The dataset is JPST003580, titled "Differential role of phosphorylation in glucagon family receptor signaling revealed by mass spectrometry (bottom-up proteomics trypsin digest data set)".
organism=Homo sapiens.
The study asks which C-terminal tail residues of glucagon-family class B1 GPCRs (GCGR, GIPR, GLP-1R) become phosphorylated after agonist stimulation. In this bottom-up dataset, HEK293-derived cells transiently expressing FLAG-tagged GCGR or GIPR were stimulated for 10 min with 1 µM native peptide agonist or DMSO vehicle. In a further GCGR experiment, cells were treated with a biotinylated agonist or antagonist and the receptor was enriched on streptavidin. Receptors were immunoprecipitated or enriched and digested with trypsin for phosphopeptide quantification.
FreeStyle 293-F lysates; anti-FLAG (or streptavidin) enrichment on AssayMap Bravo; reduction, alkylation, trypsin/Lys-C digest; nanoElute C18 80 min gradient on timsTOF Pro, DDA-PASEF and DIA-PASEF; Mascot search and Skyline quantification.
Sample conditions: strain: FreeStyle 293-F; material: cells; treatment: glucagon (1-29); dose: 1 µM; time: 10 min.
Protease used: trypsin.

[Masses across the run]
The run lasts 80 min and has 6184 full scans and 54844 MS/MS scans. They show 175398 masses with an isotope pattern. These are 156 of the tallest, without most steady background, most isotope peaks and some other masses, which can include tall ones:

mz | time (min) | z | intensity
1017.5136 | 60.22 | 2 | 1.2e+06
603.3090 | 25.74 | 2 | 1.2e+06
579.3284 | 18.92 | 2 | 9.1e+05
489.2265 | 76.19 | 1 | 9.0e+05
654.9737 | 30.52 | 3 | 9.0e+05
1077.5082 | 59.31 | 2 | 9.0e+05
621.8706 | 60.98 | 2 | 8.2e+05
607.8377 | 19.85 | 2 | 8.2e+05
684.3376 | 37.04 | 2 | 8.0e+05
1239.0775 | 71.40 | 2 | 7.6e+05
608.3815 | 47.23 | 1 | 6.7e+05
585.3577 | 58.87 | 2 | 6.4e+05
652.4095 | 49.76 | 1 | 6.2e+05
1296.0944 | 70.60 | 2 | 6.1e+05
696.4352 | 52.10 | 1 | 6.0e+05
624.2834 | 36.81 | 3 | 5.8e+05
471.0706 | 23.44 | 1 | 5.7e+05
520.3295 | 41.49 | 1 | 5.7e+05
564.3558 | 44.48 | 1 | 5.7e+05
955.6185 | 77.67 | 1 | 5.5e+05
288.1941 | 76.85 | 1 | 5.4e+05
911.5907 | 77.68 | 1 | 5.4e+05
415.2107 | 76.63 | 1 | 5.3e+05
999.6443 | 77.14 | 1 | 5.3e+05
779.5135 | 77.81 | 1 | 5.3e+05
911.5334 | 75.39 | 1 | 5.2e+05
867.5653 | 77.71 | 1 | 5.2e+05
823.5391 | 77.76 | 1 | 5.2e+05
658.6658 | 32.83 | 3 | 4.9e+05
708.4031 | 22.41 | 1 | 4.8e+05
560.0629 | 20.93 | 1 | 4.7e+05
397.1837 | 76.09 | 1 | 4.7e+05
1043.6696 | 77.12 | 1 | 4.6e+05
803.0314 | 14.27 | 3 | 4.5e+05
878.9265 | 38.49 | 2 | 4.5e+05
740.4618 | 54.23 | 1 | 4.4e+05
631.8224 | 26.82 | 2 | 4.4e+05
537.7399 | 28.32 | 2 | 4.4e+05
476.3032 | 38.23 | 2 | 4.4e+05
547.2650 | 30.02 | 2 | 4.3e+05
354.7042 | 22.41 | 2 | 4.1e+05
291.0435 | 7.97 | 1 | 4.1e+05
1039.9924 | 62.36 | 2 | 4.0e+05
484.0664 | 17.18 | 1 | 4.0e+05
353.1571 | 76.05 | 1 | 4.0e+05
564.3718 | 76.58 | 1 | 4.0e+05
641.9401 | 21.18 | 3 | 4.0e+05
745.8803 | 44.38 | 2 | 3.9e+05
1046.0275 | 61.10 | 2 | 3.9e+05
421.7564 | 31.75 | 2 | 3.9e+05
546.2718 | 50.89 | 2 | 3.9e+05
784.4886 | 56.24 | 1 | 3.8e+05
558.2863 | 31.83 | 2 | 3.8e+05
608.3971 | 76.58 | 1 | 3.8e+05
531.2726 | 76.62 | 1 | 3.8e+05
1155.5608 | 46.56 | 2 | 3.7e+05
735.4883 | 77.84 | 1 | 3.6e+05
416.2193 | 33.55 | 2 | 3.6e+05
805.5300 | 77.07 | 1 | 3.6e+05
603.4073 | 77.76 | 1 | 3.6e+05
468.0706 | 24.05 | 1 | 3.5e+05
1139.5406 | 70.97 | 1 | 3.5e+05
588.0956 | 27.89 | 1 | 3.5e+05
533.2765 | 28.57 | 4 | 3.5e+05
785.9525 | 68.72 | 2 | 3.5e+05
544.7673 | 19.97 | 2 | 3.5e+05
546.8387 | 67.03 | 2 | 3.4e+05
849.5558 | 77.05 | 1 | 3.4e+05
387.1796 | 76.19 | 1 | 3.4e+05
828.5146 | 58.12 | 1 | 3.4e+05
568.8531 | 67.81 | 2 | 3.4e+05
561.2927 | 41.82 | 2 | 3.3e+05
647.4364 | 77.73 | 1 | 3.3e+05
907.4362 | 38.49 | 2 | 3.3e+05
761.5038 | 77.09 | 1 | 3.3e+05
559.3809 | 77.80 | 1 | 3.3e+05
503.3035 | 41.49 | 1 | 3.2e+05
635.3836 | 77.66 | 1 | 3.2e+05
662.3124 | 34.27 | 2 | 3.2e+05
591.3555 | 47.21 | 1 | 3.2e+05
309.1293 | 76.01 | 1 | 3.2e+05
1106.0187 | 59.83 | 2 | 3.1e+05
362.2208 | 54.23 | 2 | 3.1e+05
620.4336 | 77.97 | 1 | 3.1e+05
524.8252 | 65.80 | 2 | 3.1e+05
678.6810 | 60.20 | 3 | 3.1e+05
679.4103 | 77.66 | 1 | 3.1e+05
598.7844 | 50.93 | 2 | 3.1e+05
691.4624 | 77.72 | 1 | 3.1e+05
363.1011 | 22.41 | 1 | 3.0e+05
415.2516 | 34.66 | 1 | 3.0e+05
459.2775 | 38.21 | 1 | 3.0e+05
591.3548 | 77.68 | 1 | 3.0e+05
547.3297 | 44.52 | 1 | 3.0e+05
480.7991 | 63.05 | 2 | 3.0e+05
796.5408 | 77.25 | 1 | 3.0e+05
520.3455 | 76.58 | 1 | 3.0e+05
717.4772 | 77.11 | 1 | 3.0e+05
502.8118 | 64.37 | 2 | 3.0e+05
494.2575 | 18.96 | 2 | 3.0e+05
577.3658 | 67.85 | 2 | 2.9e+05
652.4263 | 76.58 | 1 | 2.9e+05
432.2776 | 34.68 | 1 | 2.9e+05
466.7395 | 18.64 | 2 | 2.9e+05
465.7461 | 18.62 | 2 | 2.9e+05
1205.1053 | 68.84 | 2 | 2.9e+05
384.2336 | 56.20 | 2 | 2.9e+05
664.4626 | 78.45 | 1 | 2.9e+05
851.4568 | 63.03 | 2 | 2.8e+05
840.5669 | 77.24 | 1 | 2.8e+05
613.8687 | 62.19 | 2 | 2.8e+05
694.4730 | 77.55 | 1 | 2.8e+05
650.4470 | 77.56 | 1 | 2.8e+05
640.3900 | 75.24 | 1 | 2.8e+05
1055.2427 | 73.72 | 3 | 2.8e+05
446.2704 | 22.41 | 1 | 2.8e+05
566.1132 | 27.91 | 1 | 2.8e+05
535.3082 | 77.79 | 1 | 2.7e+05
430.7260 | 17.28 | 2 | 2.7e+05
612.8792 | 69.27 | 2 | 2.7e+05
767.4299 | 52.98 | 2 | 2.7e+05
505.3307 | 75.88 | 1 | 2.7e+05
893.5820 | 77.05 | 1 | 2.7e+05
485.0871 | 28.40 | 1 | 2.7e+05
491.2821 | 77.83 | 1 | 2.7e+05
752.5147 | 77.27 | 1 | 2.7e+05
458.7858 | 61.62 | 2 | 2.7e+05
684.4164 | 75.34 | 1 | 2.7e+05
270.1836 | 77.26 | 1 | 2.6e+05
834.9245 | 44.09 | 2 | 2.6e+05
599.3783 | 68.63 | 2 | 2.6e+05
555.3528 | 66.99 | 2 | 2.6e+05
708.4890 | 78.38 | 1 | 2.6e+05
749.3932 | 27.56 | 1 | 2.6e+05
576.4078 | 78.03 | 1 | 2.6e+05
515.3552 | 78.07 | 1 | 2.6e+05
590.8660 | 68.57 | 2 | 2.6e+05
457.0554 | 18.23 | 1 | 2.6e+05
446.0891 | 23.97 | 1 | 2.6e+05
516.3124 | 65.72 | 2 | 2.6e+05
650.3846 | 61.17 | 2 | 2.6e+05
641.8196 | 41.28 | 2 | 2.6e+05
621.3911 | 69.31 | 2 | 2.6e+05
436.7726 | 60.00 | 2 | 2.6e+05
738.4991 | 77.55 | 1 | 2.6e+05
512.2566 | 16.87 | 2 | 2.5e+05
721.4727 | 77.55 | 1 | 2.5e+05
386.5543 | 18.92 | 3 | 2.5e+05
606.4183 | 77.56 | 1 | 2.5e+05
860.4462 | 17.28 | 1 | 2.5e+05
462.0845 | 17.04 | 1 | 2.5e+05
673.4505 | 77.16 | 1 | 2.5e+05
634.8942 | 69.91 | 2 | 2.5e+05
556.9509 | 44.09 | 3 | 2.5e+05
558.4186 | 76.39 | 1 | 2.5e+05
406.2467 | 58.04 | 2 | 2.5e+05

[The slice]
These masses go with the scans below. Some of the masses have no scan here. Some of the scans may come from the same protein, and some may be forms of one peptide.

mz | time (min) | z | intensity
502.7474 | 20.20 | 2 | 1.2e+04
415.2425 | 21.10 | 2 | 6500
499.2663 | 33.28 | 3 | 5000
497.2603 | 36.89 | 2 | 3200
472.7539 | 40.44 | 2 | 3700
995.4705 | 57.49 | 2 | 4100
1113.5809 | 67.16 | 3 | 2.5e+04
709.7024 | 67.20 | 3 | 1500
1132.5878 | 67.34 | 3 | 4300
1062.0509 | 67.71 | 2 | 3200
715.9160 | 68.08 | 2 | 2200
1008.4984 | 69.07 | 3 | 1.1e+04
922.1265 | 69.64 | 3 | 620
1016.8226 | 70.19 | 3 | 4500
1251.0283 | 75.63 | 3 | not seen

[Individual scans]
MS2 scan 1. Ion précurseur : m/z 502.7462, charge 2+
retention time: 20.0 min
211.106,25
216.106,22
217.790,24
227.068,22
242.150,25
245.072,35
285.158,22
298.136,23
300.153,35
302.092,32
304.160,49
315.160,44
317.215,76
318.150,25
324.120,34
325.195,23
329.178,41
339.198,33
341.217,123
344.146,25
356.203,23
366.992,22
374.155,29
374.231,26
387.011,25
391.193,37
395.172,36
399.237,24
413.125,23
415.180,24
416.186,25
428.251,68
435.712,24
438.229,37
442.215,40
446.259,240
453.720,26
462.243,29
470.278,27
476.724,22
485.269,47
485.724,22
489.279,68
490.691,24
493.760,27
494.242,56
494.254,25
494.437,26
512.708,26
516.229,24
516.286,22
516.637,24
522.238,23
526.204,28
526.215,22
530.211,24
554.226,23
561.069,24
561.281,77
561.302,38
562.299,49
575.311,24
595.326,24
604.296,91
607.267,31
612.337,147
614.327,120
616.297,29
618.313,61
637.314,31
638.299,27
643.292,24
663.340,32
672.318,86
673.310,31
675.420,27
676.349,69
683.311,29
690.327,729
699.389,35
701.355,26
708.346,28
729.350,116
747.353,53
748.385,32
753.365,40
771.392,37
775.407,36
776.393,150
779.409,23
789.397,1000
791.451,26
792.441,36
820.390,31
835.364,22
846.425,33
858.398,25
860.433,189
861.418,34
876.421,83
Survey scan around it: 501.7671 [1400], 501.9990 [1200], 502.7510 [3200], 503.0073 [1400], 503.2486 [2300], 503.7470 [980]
Top hit: [+57.0215]-SAVEDEGLK (prob. 40%)
Fragment ions: int(AVE) 300.153 | y3 317.215 | int(VED) 344.146 | int(AVED) 415.180 | y4-H2O 428.251 | y4 446.259 | y5 561.281 | y6-H2O 672.318 | y6-NH3 673.310 | y6 690.327 | y7-H2O 771.392 | y7 789.397 | y8 860.433

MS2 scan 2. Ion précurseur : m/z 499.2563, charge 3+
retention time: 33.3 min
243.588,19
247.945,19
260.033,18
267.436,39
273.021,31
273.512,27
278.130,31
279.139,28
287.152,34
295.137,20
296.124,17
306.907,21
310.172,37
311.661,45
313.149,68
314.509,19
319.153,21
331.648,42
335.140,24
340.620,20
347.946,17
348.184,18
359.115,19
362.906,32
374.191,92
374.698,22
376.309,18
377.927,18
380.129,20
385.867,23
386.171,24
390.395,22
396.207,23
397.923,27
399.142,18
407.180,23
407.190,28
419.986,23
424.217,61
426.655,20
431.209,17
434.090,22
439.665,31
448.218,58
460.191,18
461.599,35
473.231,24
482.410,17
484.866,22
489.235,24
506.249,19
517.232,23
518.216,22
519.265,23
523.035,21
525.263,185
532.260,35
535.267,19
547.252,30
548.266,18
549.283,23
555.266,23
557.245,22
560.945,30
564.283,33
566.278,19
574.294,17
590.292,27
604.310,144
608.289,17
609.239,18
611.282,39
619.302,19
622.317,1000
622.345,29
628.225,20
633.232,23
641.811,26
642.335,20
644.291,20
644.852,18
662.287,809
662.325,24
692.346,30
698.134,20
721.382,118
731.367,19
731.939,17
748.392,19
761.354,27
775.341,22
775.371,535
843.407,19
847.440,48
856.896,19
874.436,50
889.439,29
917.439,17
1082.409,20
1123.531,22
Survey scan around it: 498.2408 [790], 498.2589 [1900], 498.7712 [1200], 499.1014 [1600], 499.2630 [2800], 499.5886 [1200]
Top hit: FRNEDIVPTNYK (prob. 99%)
Fragment ions: b2-NH3 287.152 | int(PTN-H2O) 295.137 | y2 310.172 | y5^2+ 311.661 | int(PTN) 313.149 | b5^2+ 331.648 | int(NED) 359.115 | y3-NH3 407.190 | y3 424.217 | a4 519.265 | y4 525.263 | b4 547.252 | y5-H2O 604.310 | y5 622.317 | b5 662.287 | y6 721.382 | b6 775.371 | b7 874.436

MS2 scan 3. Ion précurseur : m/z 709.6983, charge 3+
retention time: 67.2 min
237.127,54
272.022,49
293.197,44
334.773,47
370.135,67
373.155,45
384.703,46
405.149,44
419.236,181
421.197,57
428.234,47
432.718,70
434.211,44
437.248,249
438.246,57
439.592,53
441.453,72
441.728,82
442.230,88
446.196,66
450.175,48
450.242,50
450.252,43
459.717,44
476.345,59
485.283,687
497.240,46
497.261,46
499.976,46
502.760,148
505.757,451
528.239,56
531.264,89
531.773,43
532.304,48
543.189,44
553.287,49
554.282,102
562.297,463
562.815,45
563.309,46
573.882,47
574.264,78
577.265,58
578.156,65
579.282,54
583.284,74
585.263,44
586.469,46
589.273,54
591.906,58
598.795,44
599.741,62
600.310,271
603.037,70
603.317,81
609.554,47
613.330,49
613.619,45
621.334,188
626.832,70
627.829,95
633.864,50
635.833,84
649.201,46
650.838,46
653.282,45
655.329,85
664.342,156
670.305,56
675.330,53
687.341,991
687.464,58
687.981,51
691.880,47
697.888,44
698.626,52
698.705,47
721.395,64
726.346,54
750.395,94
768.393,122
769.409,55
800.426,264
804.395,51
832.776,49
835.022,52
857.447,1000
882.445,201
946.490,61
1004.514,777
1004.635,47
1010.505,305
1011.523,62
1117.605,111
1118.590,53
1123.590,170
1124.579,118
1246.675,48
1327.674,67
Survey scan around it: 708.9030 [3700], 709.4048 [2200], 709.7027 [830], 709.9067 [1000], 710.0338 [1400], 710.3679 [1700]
Top hit: HVSLPSFNQLFGLSDPVNR (prob. 99%)
Fragment ions: b7^2+ 384.703 | b4-H2O 419.236 | b8-H2O^2+ 432.718 | b4 437.248 | b8^2+ 441.728 | b8^2+ 13C 442.230 | y4 485.283 | b9-NH3^2+ 497.240 | y9^2+ 502.760 | b9^2+ 505.757 | b10-H2O^2+ 553.287 | b10^2+ 562.297 | int(PSFNQ) 574.264 | y5-NH3 583.284 | y5 600.310 | b6 621.334 | b11-H2O^2+ 626.832 | b11^2+ 635.833 | b12^2+ 664.342 | y6 687.341 | b7-H2O 750.395 | y7 800.426 | y8 857.447 | b8 882.445 | y9 1004.514 | b9 1010.505 | y10 1117.605 | b10 1123.590 | b12 1327.674

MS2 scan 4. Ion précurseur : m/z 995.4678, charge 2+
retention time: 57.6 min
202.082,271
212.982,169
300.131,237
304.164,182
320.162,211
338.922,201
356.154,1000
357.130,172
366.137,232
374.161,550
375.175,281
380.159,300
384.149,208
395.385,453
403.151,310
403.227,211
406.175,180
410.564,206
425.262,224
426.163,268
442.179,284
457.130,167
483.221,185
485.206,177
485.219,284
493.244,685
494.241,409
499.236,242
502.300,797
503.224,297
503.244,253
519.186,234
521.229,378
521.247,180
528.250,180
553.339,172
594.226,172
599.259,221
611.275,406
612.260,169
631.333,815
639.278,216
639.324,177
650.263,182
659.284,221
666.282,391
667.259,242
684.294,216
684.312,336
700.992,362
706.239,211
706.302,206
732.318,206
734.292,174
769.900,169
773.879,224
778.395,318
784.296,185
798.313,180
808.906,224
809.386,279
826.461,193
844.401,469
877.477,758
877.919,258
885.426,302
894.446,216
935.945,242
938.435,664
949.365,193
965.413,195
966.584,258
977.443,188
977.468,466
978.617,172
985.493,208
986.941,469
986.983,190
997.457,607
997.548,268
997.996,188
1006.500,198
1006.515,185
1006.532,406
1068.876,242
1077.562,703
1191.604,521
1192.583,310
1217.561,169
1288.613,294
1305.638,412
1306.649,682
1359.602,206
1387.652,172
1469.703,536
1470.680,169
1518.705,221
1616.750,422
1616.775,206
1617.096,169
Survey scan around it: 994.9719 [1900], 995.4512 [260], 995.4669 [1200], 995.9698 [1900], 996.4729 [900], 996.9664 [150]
Top hit: NSTAFYNNAEVFEVVER picked at isotope +1 (prob. 50%); NSTAFYNN[+0.9840]AEVFEVVER (prob. 10%); NSTAFYN[+0.9840]NAEVFEVVER (prob. 5%)
Fragment ions (best match): b2 202.082 | int(NNA) 300.131 | y2 304.164 | b4-H2O 356.154 | b4 374.161 | y3 403.227 | int(TAFY) 483.221 | y4 502.300 | b5-H2O 503.224 | b5 521.229 | y5 631.333 | b6-H2O 666.282 | b6-NH3 667.259 | b6 684.294 | y6 778.395 | y7 877.477 | y15-H2O^2+ 885.426 | y15^2+ 894.446 | b9-H2O 965.413 | y8 1006.515 | y9 1077.562 | y10 1191.604 | y11-NH3 1288.613 | y11 1305.638 | y11 13C 1306.649

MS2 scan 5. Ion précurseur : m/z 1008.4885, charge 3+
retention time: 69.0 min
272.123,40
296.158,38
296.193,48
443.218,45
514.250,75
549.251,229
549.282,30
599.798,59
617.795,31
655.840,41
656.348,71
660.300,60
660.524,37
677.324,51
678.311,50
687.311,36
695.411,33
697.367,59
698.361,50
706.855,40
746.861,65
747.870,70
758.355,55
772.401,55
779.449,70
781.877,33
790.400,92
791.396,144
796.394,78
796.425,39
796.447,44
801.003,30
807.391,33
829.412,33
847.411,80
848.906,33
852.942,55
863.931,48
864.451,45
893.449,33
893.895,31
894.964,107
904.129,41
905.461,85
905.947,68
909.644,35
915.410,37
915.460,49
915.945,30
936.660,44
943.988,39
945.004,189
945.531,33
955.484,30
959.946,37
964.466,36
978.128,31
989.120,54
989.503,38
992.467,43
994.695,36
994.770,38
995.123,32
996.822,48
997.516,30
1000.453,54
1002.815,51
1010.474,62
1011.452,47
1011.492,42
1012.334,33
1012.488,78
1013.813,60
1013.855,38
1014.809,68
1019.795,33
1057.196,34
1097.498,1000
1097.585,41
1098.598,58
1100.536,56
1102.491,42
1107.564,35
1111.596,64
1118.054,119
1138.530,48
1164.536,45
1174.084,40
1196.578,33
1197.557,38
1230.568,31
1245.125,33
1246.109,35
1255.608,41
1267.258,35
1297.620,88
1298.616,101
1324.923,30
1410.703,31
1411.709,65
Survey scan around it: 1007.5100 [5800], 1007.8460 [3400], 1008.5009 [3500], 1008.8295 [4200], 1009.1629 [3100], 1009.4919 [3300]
Top hit: not identified

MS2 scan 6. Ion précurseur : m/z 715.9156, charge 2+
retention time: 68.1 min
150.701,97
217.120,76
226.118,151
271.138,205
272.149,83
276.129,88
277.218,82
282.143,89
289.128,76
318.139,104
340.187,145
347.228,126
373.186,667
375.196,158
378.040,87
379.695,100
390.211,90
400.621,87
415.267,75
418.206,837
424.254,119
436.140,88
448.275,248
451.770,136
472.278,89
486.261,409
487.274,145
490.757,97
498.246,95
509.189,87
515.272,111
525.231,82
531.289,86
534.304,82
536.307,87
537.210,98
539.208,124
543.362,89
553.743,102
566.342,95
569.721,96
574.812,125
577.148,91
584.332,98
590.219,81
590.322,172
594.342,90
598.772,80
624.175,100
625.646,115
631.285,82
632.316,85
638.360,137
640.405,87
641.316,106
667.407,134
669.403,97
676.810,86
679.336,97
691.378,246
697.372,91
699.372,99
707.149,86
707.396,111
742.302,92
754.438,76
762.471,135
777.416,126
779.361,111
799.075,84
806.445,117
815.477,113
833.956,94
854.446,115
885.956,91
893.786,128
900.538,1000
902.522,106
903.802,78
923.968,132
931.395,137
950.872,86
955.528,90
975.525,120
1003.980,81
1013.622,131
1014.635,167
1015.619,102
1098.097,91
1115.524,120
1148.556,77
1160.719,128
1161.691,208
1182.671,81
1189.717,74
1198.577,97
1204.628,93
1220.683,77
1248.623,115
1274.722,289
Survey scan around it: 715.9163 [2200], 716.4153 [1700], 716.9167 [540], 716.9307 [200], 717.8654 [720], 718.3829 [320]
Top hit: [+57.0215]-VNFLPEIITLSK (prob. 90%)
Fragment ions: y2-NH3 217.120 | b2 271.138 | int(LPE) 340.187 | y3 347.228 | a3 390.211 | b3 418.206 | y4 448.275 | b4 531.289 | precursor-NH3^2+ 707.396 | y8 900.538 | y9 1013.622 | y11 1274.722

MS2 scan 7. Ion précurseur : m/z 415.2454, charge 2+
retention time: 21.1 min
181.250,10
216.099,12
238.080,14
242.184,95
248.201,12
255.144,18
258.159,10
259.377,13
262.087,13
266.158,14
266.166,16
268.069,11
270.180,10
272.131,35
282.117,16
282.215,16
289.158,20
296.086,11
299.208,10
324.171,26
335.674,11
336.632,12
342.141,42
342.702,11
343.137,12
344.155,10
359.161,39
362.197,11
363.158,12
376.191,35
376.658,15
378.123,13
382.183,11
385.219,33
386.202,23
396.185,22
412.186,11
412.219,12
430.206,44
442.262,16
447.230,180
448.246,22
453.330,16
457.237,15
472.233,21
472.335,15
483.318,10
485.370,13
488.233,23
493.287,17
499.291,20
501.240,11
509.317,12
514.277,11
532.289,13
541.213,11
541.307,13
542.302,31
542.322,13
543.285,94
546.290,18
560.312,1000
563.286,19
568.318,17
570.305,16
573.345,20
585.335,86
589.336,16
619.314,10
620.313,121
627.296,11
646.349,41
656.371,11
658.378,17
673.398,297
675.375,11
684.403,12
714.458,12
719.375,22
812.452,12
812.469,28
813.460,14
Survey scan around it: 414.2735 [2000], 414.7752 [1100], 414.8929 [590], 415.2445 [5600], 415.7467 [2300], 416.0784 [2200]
Top hit: [+57.0215]-VILASNR (prob. 85%)
Fragment ions: a2 242.184 | b2 270.180 | y2-NH3 272.131 | y2 289.158 | y3-NH3 359.161 | y3 376.191 | int(LASN) 386.202 | y4-NH3 430.206 | y4 447.230 | y5-H2O 542.302 | y5-NH3 543.285 | y5 560.312 | y6-NH3 656.371 | y6 673.398

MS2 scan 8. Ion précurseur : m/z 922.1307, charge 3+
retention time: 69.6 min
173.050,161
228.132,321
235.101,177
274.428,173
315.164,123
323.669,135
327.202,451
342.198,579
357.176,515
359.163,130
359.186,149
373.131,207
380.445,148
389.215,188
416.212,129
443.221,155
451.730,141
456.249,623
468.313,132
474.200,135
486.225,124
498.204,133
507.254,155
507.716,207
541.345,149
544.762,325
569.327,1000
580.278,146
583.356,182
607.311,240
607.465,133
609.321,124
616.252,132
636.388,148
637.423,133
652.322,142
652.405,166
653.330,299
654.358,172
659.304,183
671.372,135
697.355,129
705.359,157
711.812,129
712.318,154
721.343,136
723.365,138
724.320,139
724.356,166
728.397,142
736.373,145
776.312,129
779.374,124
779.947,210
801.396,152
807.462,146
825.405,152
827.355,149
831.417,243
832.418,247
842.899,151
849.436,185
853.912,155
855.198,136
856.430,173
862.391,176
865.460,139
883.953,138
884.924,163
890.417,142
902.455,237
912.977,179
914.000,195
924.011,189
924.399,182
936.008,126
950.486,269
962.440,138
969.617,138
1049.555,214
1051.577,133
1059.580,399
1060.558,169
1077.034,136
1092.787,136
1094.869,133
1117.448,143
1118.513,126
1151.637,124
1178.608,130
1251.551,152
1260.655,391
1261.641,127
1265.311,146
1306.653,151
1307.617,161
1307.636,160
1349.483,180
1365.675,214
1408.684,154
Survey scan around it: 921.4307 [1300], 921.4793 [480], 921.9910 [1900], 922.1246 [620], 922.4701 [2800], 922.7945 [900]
Top hit: [+57.0215]-VAEVLFDAADANAIEEVNLAYENVK (prob. 75%)
Fragment ions: b2 228.132 | int(VNL) 327.202 | int(EVL) 342.198 | b3 357.176 | int(DAAD) 373.131 | b4 456.249 | b5 569.327 | y5 652.322 | y6-H2O 705.359 | y6 723.365 | b7 831.417 | b7 13C 832.418 | b8 902.455 | y8 950.486 | y9 1049.555 | y10 1178.608 | y11 1307.636

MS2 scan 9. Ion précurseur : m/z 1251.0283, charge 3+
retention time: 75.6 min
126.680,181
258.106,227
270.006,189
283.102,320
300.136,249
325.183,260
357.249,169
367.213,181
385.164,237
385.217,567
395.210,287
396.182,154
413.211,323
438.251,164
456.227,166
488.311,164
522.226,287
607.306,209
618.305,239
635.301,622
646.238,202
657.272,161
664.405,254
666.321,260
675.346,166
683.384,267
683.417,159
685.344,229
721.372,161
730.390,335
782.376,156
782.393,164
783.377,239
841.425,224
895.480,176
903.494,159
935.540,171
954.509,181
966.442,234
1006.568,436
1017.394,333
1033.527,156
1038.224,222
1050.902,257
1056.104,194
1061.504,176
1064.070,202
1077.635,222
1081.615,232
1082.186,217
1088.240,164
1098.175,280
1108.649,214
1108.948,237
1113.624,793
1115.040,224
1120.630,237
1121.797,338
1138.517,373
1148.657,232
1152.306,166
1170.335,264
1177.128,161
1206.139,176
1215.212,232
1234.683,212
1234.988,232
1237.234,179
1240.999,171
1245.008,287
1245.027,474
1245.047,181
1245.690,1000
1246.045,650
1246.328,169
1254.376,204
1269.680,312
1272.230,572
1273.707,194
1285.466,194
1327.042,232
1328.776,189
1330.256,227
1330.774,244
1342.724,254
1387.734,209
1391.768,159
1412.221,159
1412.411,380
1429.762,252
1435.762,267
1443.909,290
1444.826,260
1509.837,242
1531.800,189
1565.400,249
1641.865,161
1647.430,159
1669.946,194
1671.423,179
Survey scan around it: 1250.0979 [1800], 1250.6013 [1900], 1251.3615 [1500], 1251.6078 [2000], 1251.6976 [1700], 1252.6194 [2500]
Top hit: no reliable match

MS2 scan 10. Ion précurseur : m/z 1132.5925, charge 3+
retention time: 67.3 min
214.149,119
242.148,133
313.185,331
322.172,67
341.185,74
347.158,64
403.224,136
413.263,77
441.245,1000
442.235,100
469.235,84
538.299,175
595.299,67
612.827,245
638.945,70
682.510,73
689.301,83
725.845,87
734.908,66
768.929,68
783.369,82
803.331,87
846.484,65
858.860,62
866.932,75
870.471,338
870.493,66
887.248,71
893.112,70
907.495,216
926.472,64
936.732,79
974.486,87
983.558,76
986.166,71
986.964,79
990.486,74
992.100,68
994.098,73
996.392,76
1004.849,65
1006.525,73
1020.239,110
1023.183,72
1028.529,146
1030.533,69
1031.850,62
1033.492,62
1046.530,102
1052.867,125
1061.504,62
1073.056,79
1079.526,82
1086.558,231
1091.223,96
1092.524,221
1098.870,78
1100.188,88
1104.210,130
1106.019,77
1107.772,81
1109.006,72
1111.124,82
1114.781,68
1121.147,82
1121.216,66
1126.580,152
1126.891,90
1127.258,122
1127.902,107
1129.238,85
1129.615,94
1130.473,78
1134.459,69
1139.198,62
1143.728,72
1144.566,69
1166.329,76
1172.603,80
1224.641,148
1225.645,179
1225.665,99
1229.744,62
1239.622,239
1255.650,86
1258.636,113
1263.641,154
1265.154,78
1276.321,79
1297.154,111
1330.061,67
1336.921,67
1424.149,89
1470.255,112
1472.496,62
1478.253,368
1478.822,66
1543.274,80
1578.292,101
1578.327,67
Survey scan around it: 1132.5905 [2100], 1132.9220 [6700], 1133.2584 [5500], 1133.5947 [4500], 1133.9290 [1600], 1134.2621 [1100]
Top hit: [+57.0215]-AIAQPGPILPSHLNSFIDENPSGLPIGEALDR (prob. 40%)
Fragment ions: b2 242.148 | b3 313.185 | y3 403.224 | b4 441.245 | b5 538.299 | y12^2+ 612.827 | y14-NH3^2+ 725.845 | y15-NH3^2+ 783.369 | y8 870.471 | b17^2+ 907.495 | y9 983.558 | y29^3+ 1028.529 | b20^2+ 1086.558 | precursor-H2O^3+ 1126.580 | precursor-NH3^3+ 1126.891 | y12 1224.641 | y12 13C 1225.645 | y23^2+ 1239.622 | b24^2+ 1263.641 | y28^2+ 1478.253

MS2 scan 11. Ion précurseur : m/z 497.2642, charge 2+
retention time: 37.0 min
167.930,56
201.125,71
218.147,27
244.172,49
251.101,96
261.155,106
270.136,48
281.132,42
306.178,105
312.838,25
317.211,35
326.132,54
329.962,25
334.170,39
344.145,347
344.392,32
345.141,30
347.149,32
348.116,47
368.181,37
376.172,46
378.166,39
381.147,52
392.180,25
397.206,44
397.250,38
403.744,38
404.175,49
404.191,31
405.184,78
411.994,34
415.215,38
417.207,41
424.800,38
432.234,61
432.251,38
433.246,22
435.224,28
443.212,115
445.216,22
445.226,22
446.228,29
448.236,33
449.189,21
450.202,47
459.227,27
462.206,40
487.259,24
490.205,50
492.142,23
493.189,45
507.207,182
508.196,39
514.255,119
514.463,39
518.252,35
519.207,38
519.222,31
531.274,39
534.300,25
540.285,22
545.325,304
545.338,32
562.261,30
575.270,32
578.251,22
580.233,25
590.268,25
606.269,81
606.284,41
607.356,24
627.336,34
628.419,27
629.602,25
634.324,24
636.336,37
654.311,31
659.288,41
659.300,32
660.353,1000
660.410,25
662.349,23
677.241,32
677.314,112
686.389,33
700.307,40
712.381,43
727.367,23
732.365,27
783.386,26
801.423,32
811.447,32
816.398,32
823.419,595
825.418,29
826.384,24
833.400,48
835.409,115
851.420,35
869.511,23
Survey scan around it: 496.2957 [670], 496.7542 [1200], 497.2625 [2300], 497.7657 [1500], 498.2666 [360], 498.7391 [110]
Top hit: [+57.0215]-LYDIDVAK (prob. 85%)
Fragment ions: y2-NH3 201.125 | y2 218.147 | a2 306.178 | b2 334.170 | int(DID) 344.145 | int(YDI) 392.180 | y4-NH3 415.215 | y4 432.251 | int(DIDV) 443.212 | int(YDID) 507.207 | y5 545.325 | b5-H2O 659.300 | y6 660.353 | b5 677.314 | y7 823.419

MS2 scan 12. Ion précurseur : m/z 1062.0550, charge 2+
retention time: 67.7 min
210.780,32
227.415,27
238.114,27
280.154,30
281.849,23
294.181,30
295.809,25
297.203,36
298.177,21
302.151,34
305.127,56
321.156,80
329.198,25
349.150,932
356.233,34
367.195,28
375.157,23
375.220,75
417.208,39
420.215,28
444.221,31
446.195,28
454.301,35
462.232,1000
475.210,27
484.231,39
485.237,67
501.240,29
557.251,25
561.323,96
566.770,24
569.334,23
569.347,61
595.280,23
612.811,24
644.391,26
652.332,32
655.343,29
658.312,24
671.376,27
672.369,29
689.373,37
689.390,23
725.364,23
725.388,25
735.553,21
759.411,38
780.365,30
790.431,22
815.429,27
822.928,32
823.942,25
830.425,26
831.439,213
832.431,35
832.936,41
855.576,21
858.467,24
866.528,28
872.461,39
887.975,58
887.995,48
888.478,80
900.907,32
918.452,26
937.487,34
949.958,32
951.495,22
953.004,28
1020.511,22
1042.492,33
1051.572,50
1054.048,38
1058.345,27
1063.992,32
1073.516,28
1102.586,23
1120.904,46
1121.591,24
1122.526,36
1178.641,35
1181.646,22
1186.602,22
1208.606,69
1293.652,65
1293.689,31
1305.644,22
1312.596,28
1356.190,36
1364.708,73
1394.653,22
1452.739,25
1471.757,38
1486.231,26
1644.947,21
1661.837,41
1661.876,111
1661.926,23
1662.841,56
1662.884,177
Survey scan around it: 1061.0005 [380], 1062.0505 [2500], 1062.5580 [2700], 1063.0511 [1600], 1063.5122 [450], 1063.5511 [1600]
Top hit: [+57.0215]-YQIPLSADQLFTQSVLDK (prob. 75%)
Fragment ions: int(PLS) 298.177 | a2 321.156 | b2 349.150 | y3 375.220 | b3-H2O 444.221 | b3 462.232 | y5 561.323 | b5-NH3 655.343 | y6-H2O 671.376 | b5 672.369 | y6 689.390 | b6 759.411 | y7 790.431 | y15-NH3^2+ 822.928 | b7 830.425 | y15^2+ 831.439 | y16^2+ 887.975 | y16^2+ 13C 888.478 | y8 937.487 | b9 1073.516 | y10 1178.641 | b10 1186.602 | y11 1293.652 | y12 1364.708 | y15 1661.876 | y15 13C 1662.884

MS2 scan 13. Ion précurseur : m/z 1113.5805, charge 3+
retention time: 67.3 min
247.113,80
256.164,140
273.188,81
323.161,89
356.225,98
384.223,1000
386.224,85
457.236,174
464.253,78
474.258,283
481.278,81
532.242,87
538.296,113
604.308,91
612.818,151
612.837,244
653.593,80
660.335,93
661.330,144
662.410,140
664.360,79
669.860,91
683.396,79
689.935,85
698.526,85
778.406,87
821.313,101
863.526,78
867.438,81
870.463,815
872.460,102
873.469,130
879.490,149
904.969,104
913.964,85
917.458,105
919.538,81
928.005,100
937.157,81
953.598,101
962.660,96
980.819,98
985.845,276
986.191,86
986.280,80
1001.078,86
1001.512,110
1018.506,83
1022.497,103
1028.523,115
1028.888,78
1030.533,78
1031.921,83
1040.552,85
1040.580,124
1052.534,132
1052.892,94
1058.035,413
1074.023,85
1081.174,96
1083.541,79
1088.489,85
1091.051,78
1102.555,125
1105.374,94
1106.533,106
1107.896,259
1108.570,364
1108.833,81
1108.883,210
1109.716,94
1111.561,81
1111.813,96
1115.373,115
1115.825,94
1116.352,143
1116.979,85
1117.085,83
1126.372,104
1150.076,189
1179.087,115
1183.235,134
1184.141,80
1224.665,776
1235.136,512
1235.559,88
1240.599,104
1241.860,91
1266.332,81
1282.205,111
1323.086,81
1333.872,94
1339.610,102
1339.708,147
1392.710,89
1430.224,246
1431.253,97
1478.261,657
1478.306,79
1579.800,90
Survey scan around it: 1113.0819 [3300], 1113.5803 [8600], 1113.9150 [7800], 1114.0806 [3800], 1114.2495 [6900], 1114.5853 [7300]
Top hit: AIAQPGPILPSHLNSFIDENPSGLPIGEALDR (prob. 90%)
Fragment ions: b3 256.164 | a4 356.225 | b4 384.223 | y4-NH3 457.236 | b5-NH3 464.253 | y4 474.258 | b5 481.278 | b6 538.296 | y12-NH3^2+ 604.308 | y12^2+ 612.837 | y6 660.335 | y13-NH3^2+ 661.330 | y13^2+ 669.860 | y8 870.463 | b18-NH3^2+ 928.005 | y19^2+ 1022.497 | y29^3+ 1028.523 | y10 1040.580 | b20^2+ 1058.035 | precursor-NH3^3+ 1107.896 | b22^2+ 1150.076 | y12 1224.665 | b24^2+ 1235.136 | y26-NH3^2+ 1392.710 | y28^2+ 1478.261

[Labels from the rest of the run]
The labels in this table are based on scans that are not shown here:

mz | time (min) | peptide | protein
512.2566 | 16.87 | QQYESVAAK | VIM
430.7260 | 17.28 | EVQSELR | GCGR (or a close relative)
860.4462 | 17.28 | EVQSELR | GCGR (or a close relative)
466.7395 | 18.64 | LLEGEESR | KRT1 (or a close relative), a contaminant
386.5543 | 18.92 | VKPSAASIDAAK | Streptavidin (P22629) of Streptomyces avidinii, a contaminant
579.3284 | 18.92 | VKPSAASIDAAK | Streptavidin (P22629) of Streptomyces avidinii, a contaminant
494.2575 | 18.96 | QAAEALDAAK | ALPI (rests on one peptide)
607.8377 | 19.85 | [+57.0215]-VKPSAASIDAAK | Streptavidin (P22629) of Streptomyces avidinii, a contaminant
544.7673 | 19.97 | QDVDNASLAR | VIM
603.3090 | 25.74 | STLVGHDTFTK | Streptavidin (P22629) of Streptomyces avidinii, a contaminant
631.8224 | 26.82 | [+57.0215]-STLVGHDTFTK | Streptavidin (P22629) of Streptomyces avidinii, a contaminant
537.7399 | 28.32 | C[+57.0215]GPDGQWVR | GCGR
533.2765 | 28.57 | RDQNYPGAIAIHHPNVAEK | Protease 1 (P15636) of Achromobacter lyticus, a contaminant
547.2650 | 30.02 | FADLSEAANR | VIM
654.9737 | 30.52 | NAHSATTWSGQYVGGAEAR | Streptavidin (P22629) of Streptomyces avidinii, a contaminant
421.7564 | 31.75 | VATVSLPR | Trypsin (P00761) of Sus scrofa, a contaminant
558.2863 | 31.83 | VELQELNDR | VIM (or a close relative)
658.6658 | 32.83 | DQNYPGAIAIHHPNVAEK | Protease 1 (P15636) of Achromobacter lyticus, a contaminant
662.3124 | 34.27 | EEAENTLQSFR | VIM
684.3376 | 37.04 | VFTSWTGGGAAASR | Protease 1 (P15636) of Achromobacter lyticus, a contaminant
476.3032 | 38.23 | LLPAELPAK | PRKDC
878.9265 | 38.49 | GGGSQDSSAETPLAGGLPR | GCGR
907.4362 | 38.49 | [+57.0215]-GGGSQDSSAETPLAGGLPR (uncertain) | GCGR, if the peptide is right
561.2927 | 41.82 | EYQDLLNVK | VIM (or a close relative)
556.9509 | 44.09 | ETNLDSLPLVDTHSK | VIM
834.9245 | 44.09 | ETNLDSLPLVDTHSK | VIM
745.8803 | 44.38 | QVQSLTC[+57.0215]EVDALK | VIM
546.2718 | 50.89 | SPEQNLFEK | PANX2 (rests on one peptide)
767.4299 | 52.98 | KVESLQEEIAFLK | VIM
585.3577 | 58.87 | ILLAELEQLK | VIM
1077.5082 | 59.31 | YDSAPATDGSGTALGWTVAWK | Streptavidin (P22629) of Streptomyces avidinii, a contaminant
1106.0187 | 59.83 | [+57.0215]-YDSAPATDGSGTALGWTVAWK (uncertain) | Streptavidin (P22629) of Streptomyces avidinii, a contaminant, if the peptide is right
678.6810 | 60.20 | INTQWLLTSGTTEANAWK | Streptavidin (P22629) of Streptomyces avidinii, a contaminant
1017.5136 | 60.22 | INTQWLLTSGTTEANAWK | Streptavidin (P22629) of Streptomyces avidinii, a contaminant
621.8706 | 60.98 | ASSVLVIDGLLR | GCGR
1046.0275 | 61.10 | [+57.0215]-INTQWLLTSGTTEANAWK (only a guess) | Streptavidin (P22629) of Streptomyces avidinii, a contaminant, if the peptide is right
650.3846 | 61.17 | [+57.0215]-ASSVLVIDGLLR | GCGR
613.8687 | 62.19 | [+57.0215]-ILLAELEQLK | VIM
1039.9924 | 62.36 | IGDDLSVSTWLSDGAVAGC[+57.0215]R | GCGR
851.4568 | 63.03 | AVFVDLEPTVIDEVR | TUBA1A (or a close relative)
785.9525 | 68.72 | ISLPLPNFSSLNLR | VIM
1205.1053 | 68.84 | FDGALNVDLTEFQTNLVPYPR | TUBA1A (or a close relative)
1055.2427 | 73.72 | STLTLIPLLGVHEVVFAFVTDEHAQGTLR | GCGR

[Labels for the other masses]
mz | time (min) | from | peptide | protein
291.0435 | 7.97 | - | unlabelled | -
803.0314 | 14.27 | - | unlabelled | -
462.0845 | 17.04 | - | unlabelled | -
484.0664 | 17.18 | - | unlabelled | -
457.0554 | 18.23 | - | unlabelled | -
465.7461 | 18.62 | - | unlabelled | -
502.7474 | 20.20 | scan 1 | [+57.0215]-SAVEDEGLK (only a guess) | HSPA1A, if the peptide is right
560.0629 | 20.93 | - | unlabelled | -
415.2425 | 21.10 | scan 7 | [+57.0215]-VILASNR | SEC61A1 (or a close relative)
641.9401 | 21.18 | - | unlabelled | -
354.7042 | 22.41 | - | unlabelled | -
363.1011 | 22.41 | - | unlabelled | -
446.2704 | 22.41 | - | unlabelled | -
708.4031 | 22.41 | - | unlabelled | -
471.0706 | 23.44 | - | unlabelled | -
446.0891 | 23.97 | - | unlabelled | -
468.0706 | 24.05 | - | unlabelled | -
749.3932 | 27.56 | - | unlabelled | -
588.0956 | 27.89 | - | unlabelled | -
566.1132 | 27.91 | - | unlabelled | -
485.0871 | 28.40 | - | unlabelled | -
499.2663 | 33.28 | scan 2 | FRNEDIVPTNYK | SLC25A17
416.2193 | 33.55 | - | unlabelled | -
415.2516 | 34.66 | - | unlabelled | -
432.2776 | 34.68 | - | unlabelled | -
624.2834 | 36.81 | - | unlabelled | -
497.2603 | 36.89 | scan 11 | [+57.0215]-LYDIDVAK | RPL23A
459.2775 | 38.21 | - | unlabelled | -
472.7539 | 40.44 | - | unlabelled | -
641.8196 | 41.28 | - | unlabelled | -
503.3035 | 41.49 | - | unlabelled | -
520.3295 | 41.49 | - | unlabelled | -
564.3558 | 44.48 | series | probably an ethoxylated polymer, one of a series 44.026 Da apart in neutral mass | -
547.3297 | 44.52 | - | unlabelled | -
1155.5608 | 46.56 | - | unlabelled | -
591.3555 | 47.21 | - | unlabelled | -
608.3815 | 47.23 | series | probably an ethoxylated polymer, one of a series 44.026 Da apart in neutral mass | -
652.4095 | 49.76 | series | probably an ethoxylated polymer, one of a series 44.026 Da apart in neutral mass | -
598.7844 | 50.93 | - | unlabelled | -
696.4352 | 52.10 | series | probably an ethoxylated polymer, one of a series 44.026 Da apart in neutral mass | -
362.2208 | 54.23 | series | probably an ethoxylated polymer, one of a series 44.026 Da apart in neutral mass | -
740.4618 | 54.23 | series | probably an ethoxylated polymer, one of a series 44.026 Da apart in neutral mass | -
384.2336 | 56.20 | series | probably an ethoxylated polymer, one of a series 44.026 Da apart in neutral mass | -
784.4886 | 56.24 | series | probably an ethoxylated polymer, one of a series 44.026 Da apart in neutral mass | -
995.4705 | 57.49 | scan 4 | NSTAFYNNAEVFEVVER picked at isotope +1 (only a guess) | HELZ, if the peptide is right
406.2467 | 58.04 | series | probably an ethoxylated polymer, one of a series 44.026 Da apart in neutral mass | -
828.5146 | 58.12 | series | probably an ethoxylated polymer, one of a series 44.026 Da apart in neutral mass | -
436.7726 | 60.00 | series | probably an ethoxylated polymer, one of a series 44.026 Da apart in neutral mass | -
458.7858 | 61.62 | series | probably an ethoxylated polymer, one of a series 44.026 Da apart in neutral mass | -
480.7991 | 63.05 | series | probably an ethoxylated polymer, one of a series 44.026 Da apart in neutral mass | -
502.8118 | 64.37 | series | probably an ethoxylated polymer, one of a series 44.026 Da apart in neutral mass | -
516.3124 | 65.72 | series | probably an ethoxylated polymer, one of a series 44.026 Da apart in neutral mass | -
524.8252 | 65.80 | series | probably an ethoxylated polymer, one of a series 44.026 Da apart in neutral mass | -
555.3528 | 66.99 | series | probably an ethoxylated polymer, one of a series 44.026 Da apart in neutral mass | -
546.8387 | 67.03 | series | probably an ethoxylated polymer, one of a series 44.026 Da apart in neutral mass | -
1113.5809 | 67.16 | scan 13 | AIAQPGPILPSHLNSFIDENPSGLPIGEALDR | HELZ
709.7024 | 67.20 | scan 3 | HVSLPSFNQLFGLSDPVNR | PPM1F
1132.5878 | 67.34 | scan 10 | [+57.0215]-AIAQPGPILPSHLNSFIDENPSGLPIGEALDR (only a guess) | HELZ, if the peptide is right
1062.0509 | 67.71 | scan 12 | [+57.0215]-YQIPLSADQLFTQSVLDK (uncertain) | HELZ, if the peptide is right
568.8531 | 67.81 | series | probably an ethoxylated polymer, one of a series 44.026 Da apart in neutral mass | -
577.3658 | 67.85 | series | probably an ethoxylated polymer, one of a series 44.026 Da apart in neutral mass | -
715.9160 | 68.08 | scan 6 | [+57.0215]-VNFLPEIITLSK | DYNC1H1
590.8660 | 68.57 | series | probably an ethoxylated polymer, one of a series 44.026 Da apart in neutral mass | -
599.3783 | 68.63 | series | probably an ethoxylated polymer, one of a series 44.026 Da apart in neutral mass | -
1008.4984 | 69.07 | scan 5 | unlabelled | -
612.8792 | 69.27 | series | probably an ethoxylated polymer, one of a series 44.026 Da apart in neutral mass | -
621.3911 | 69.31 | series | probably an ethoxylated polymer, one of a series 44.026 Da apart in neutral mass | -
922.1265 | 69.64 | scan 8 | [+57.0215]-VAEVLFDAADANAIEEVNLAYENVK (uncertain) | DYNC1H1, if the peptide is right
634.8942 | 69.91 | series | probably an ethoxylated polymer, one of a series 44.026 Da apart in neutral mass | -
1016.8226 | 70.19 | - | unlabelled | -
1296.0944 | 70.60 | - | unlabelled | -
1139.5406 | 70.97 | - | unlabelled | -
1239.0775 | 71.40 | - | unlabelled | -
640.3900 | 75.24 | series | probably an ethoxylated polymer, one of a series 44.026 Da apart in neutral mass | -
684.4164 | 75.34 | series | probably an ethoxylated polymer, one of a series 44.026 Da apart in neutral mass | -
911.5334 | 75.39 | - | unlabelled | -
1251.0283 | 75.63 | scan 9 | unlabelled | -
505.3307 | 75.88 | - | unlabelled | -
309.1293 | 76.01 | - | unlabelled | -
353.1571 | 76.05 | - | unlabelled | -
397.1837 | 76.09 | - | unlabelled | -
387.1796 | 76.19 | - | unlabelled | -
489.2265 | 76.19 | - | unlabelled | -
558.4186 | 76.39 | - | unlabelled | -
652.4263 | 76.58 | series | probably an ethoxylated polymer, one of a series 44.026 Da apart in neutral mass | -
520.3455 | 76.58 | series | probably an ethoxylated polymer, one of a series 44.026 Da apart in neutral mass | -
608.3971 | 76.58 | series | probably an ethoxylated polymer, one of a series 44.026 Da apart in neutral mass | -
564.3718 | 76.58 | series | probably an ethoxylated polymer, one of a series 44.026 Da apart in neutral mass | -
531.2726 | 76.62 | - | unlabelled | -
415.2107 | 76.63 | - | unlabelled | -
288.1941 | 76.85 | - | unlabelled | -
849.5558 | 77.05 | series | probably an ethoxylated polymer, one of a series 44.026 Da apart in neutral mass | -
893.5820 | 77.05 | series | probably an ethoxylated polymer, one of a series 44.026 Da apart in neutral mass | -
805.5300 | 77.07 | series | probably an ethoxylated polymer, one of a series 44.026 Da apart in neutral mass | -
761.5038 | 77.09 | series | probably an ethoxylated polymer, one of a series 44.026 Da apart in neutral mass | -
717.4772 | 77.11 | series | probably an ethoxylated polymer, one of a series 44.026 Da apart in neutral mass | -
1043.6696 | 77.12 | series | probably an ethoxylated polymer, one of a series 44.026 Da apart in neutral mass | -
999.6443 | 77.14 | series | probably an ethoxylated polymer, one of a series 44.026 Da apart in neutral mass | -
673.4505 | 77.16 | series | probably an ethoxylated polymer, one of a series 44.026 Da apart in neutral mass | -
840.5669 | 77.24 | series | probably an ethoxylated polymer, one of a series 44.026 Da apart in neutral mass | -
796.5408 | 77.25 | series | probably an ethoxylated polymer, one of a series 44.026 Da apart in neutral mass | -
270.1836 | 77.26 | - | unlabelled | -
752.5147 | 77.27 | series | probably an ethoxylated polymer, one of a series 44.026 Da apart in neutral mass | -
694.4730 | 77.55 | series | probably an ethoxylated polymer, one of a series 44.026 Da apart in neutral mass | -
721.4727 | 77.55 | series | probably an ethoxylated polymer, one of a series 44.026 Da apart in neutral mass | -
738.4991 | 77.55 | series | probably an ethoxylated polymer, one of a series 44.026 Da apart in neutral mass | -
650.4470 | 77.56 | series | probably an ethoxylated polymer, one of a series 44.026 Da apart in neutral mass | -
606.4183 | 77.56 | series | probably an ethoxylated polymer, one of a series 44.026 Da apart in neutral mass | -
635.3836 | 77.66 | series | probably an ethoxylated polymer, one of a series 44.026 Da apart in neutral mass | -
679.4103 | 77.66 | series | probably an ethoxylated polymer, one of a series 44.026 Da apart in neutral mass | -
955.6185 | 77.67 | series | probably an ethoxylated polymer, one of a series 44.026 Da apart in neutral mass | -
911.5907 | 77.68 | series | probably an ethoxylated polymer, one of a series 44.026 Da apart in neutral mass | -
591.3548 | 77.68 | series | probably an ethoxylated polymer, one of a series 44.026 Da apart in neutral mass | -
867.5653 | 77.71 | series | probably an ethoxylated polymer, one of a series 44.026 Da apart in neutral mass | -
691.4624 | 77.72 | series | probably an ethoxylated polymer, one of a series 44.026 Da apart in neutral mass | -
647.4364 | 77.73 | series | probably an ethoxylated polymer, one of a series 44.026 Da apart in neutral mass | -
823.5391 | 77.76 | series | probably an ethoxylated polymer, one of a series 44.026 Da apart in neutral mass | -
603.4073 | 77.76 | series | probably an ethoxylated polymer, one of a series 44.026 Da apart in neutral mass | -
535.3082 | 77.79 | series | probably an ethoxylated polymer, one of a series 44.026 Da apart in neutral mass | -
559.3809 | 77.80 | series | probably an ethoxylated polymer, one of a series 44.026 Da apart in neutral mass | -
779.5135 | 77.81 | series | probably an ethoxylated polymer, one of a series 44.026 Da apart in neutral mass | -
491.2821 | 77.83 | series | probably an ethoxylated polymer, one of a series 44.026 Da apart in neutral mass | -
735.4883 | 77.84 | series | probably an ethoxylated polymer, one of a series 44.026 Da apart in neutral mass | -
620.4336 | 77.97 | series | probably an ethoxylated polymer, one of a series 44.026 Da apart in neutral mass | -
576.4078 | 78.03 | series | probably an ethoxylated polymer, one of a series 44.026 Da apart in neutral mass | -
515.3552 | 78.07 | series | probably an ethoxylated polymer, one of a series 44.026 Da apart in neutral mass | -
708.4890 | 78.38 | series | probably an ethoxylated polymer, one of a series 44.026 Da apart in neutral mass | -
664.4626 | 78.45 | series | probably an ethoxylated polymer, one of a series 44.026 Da apart in neutral mass | -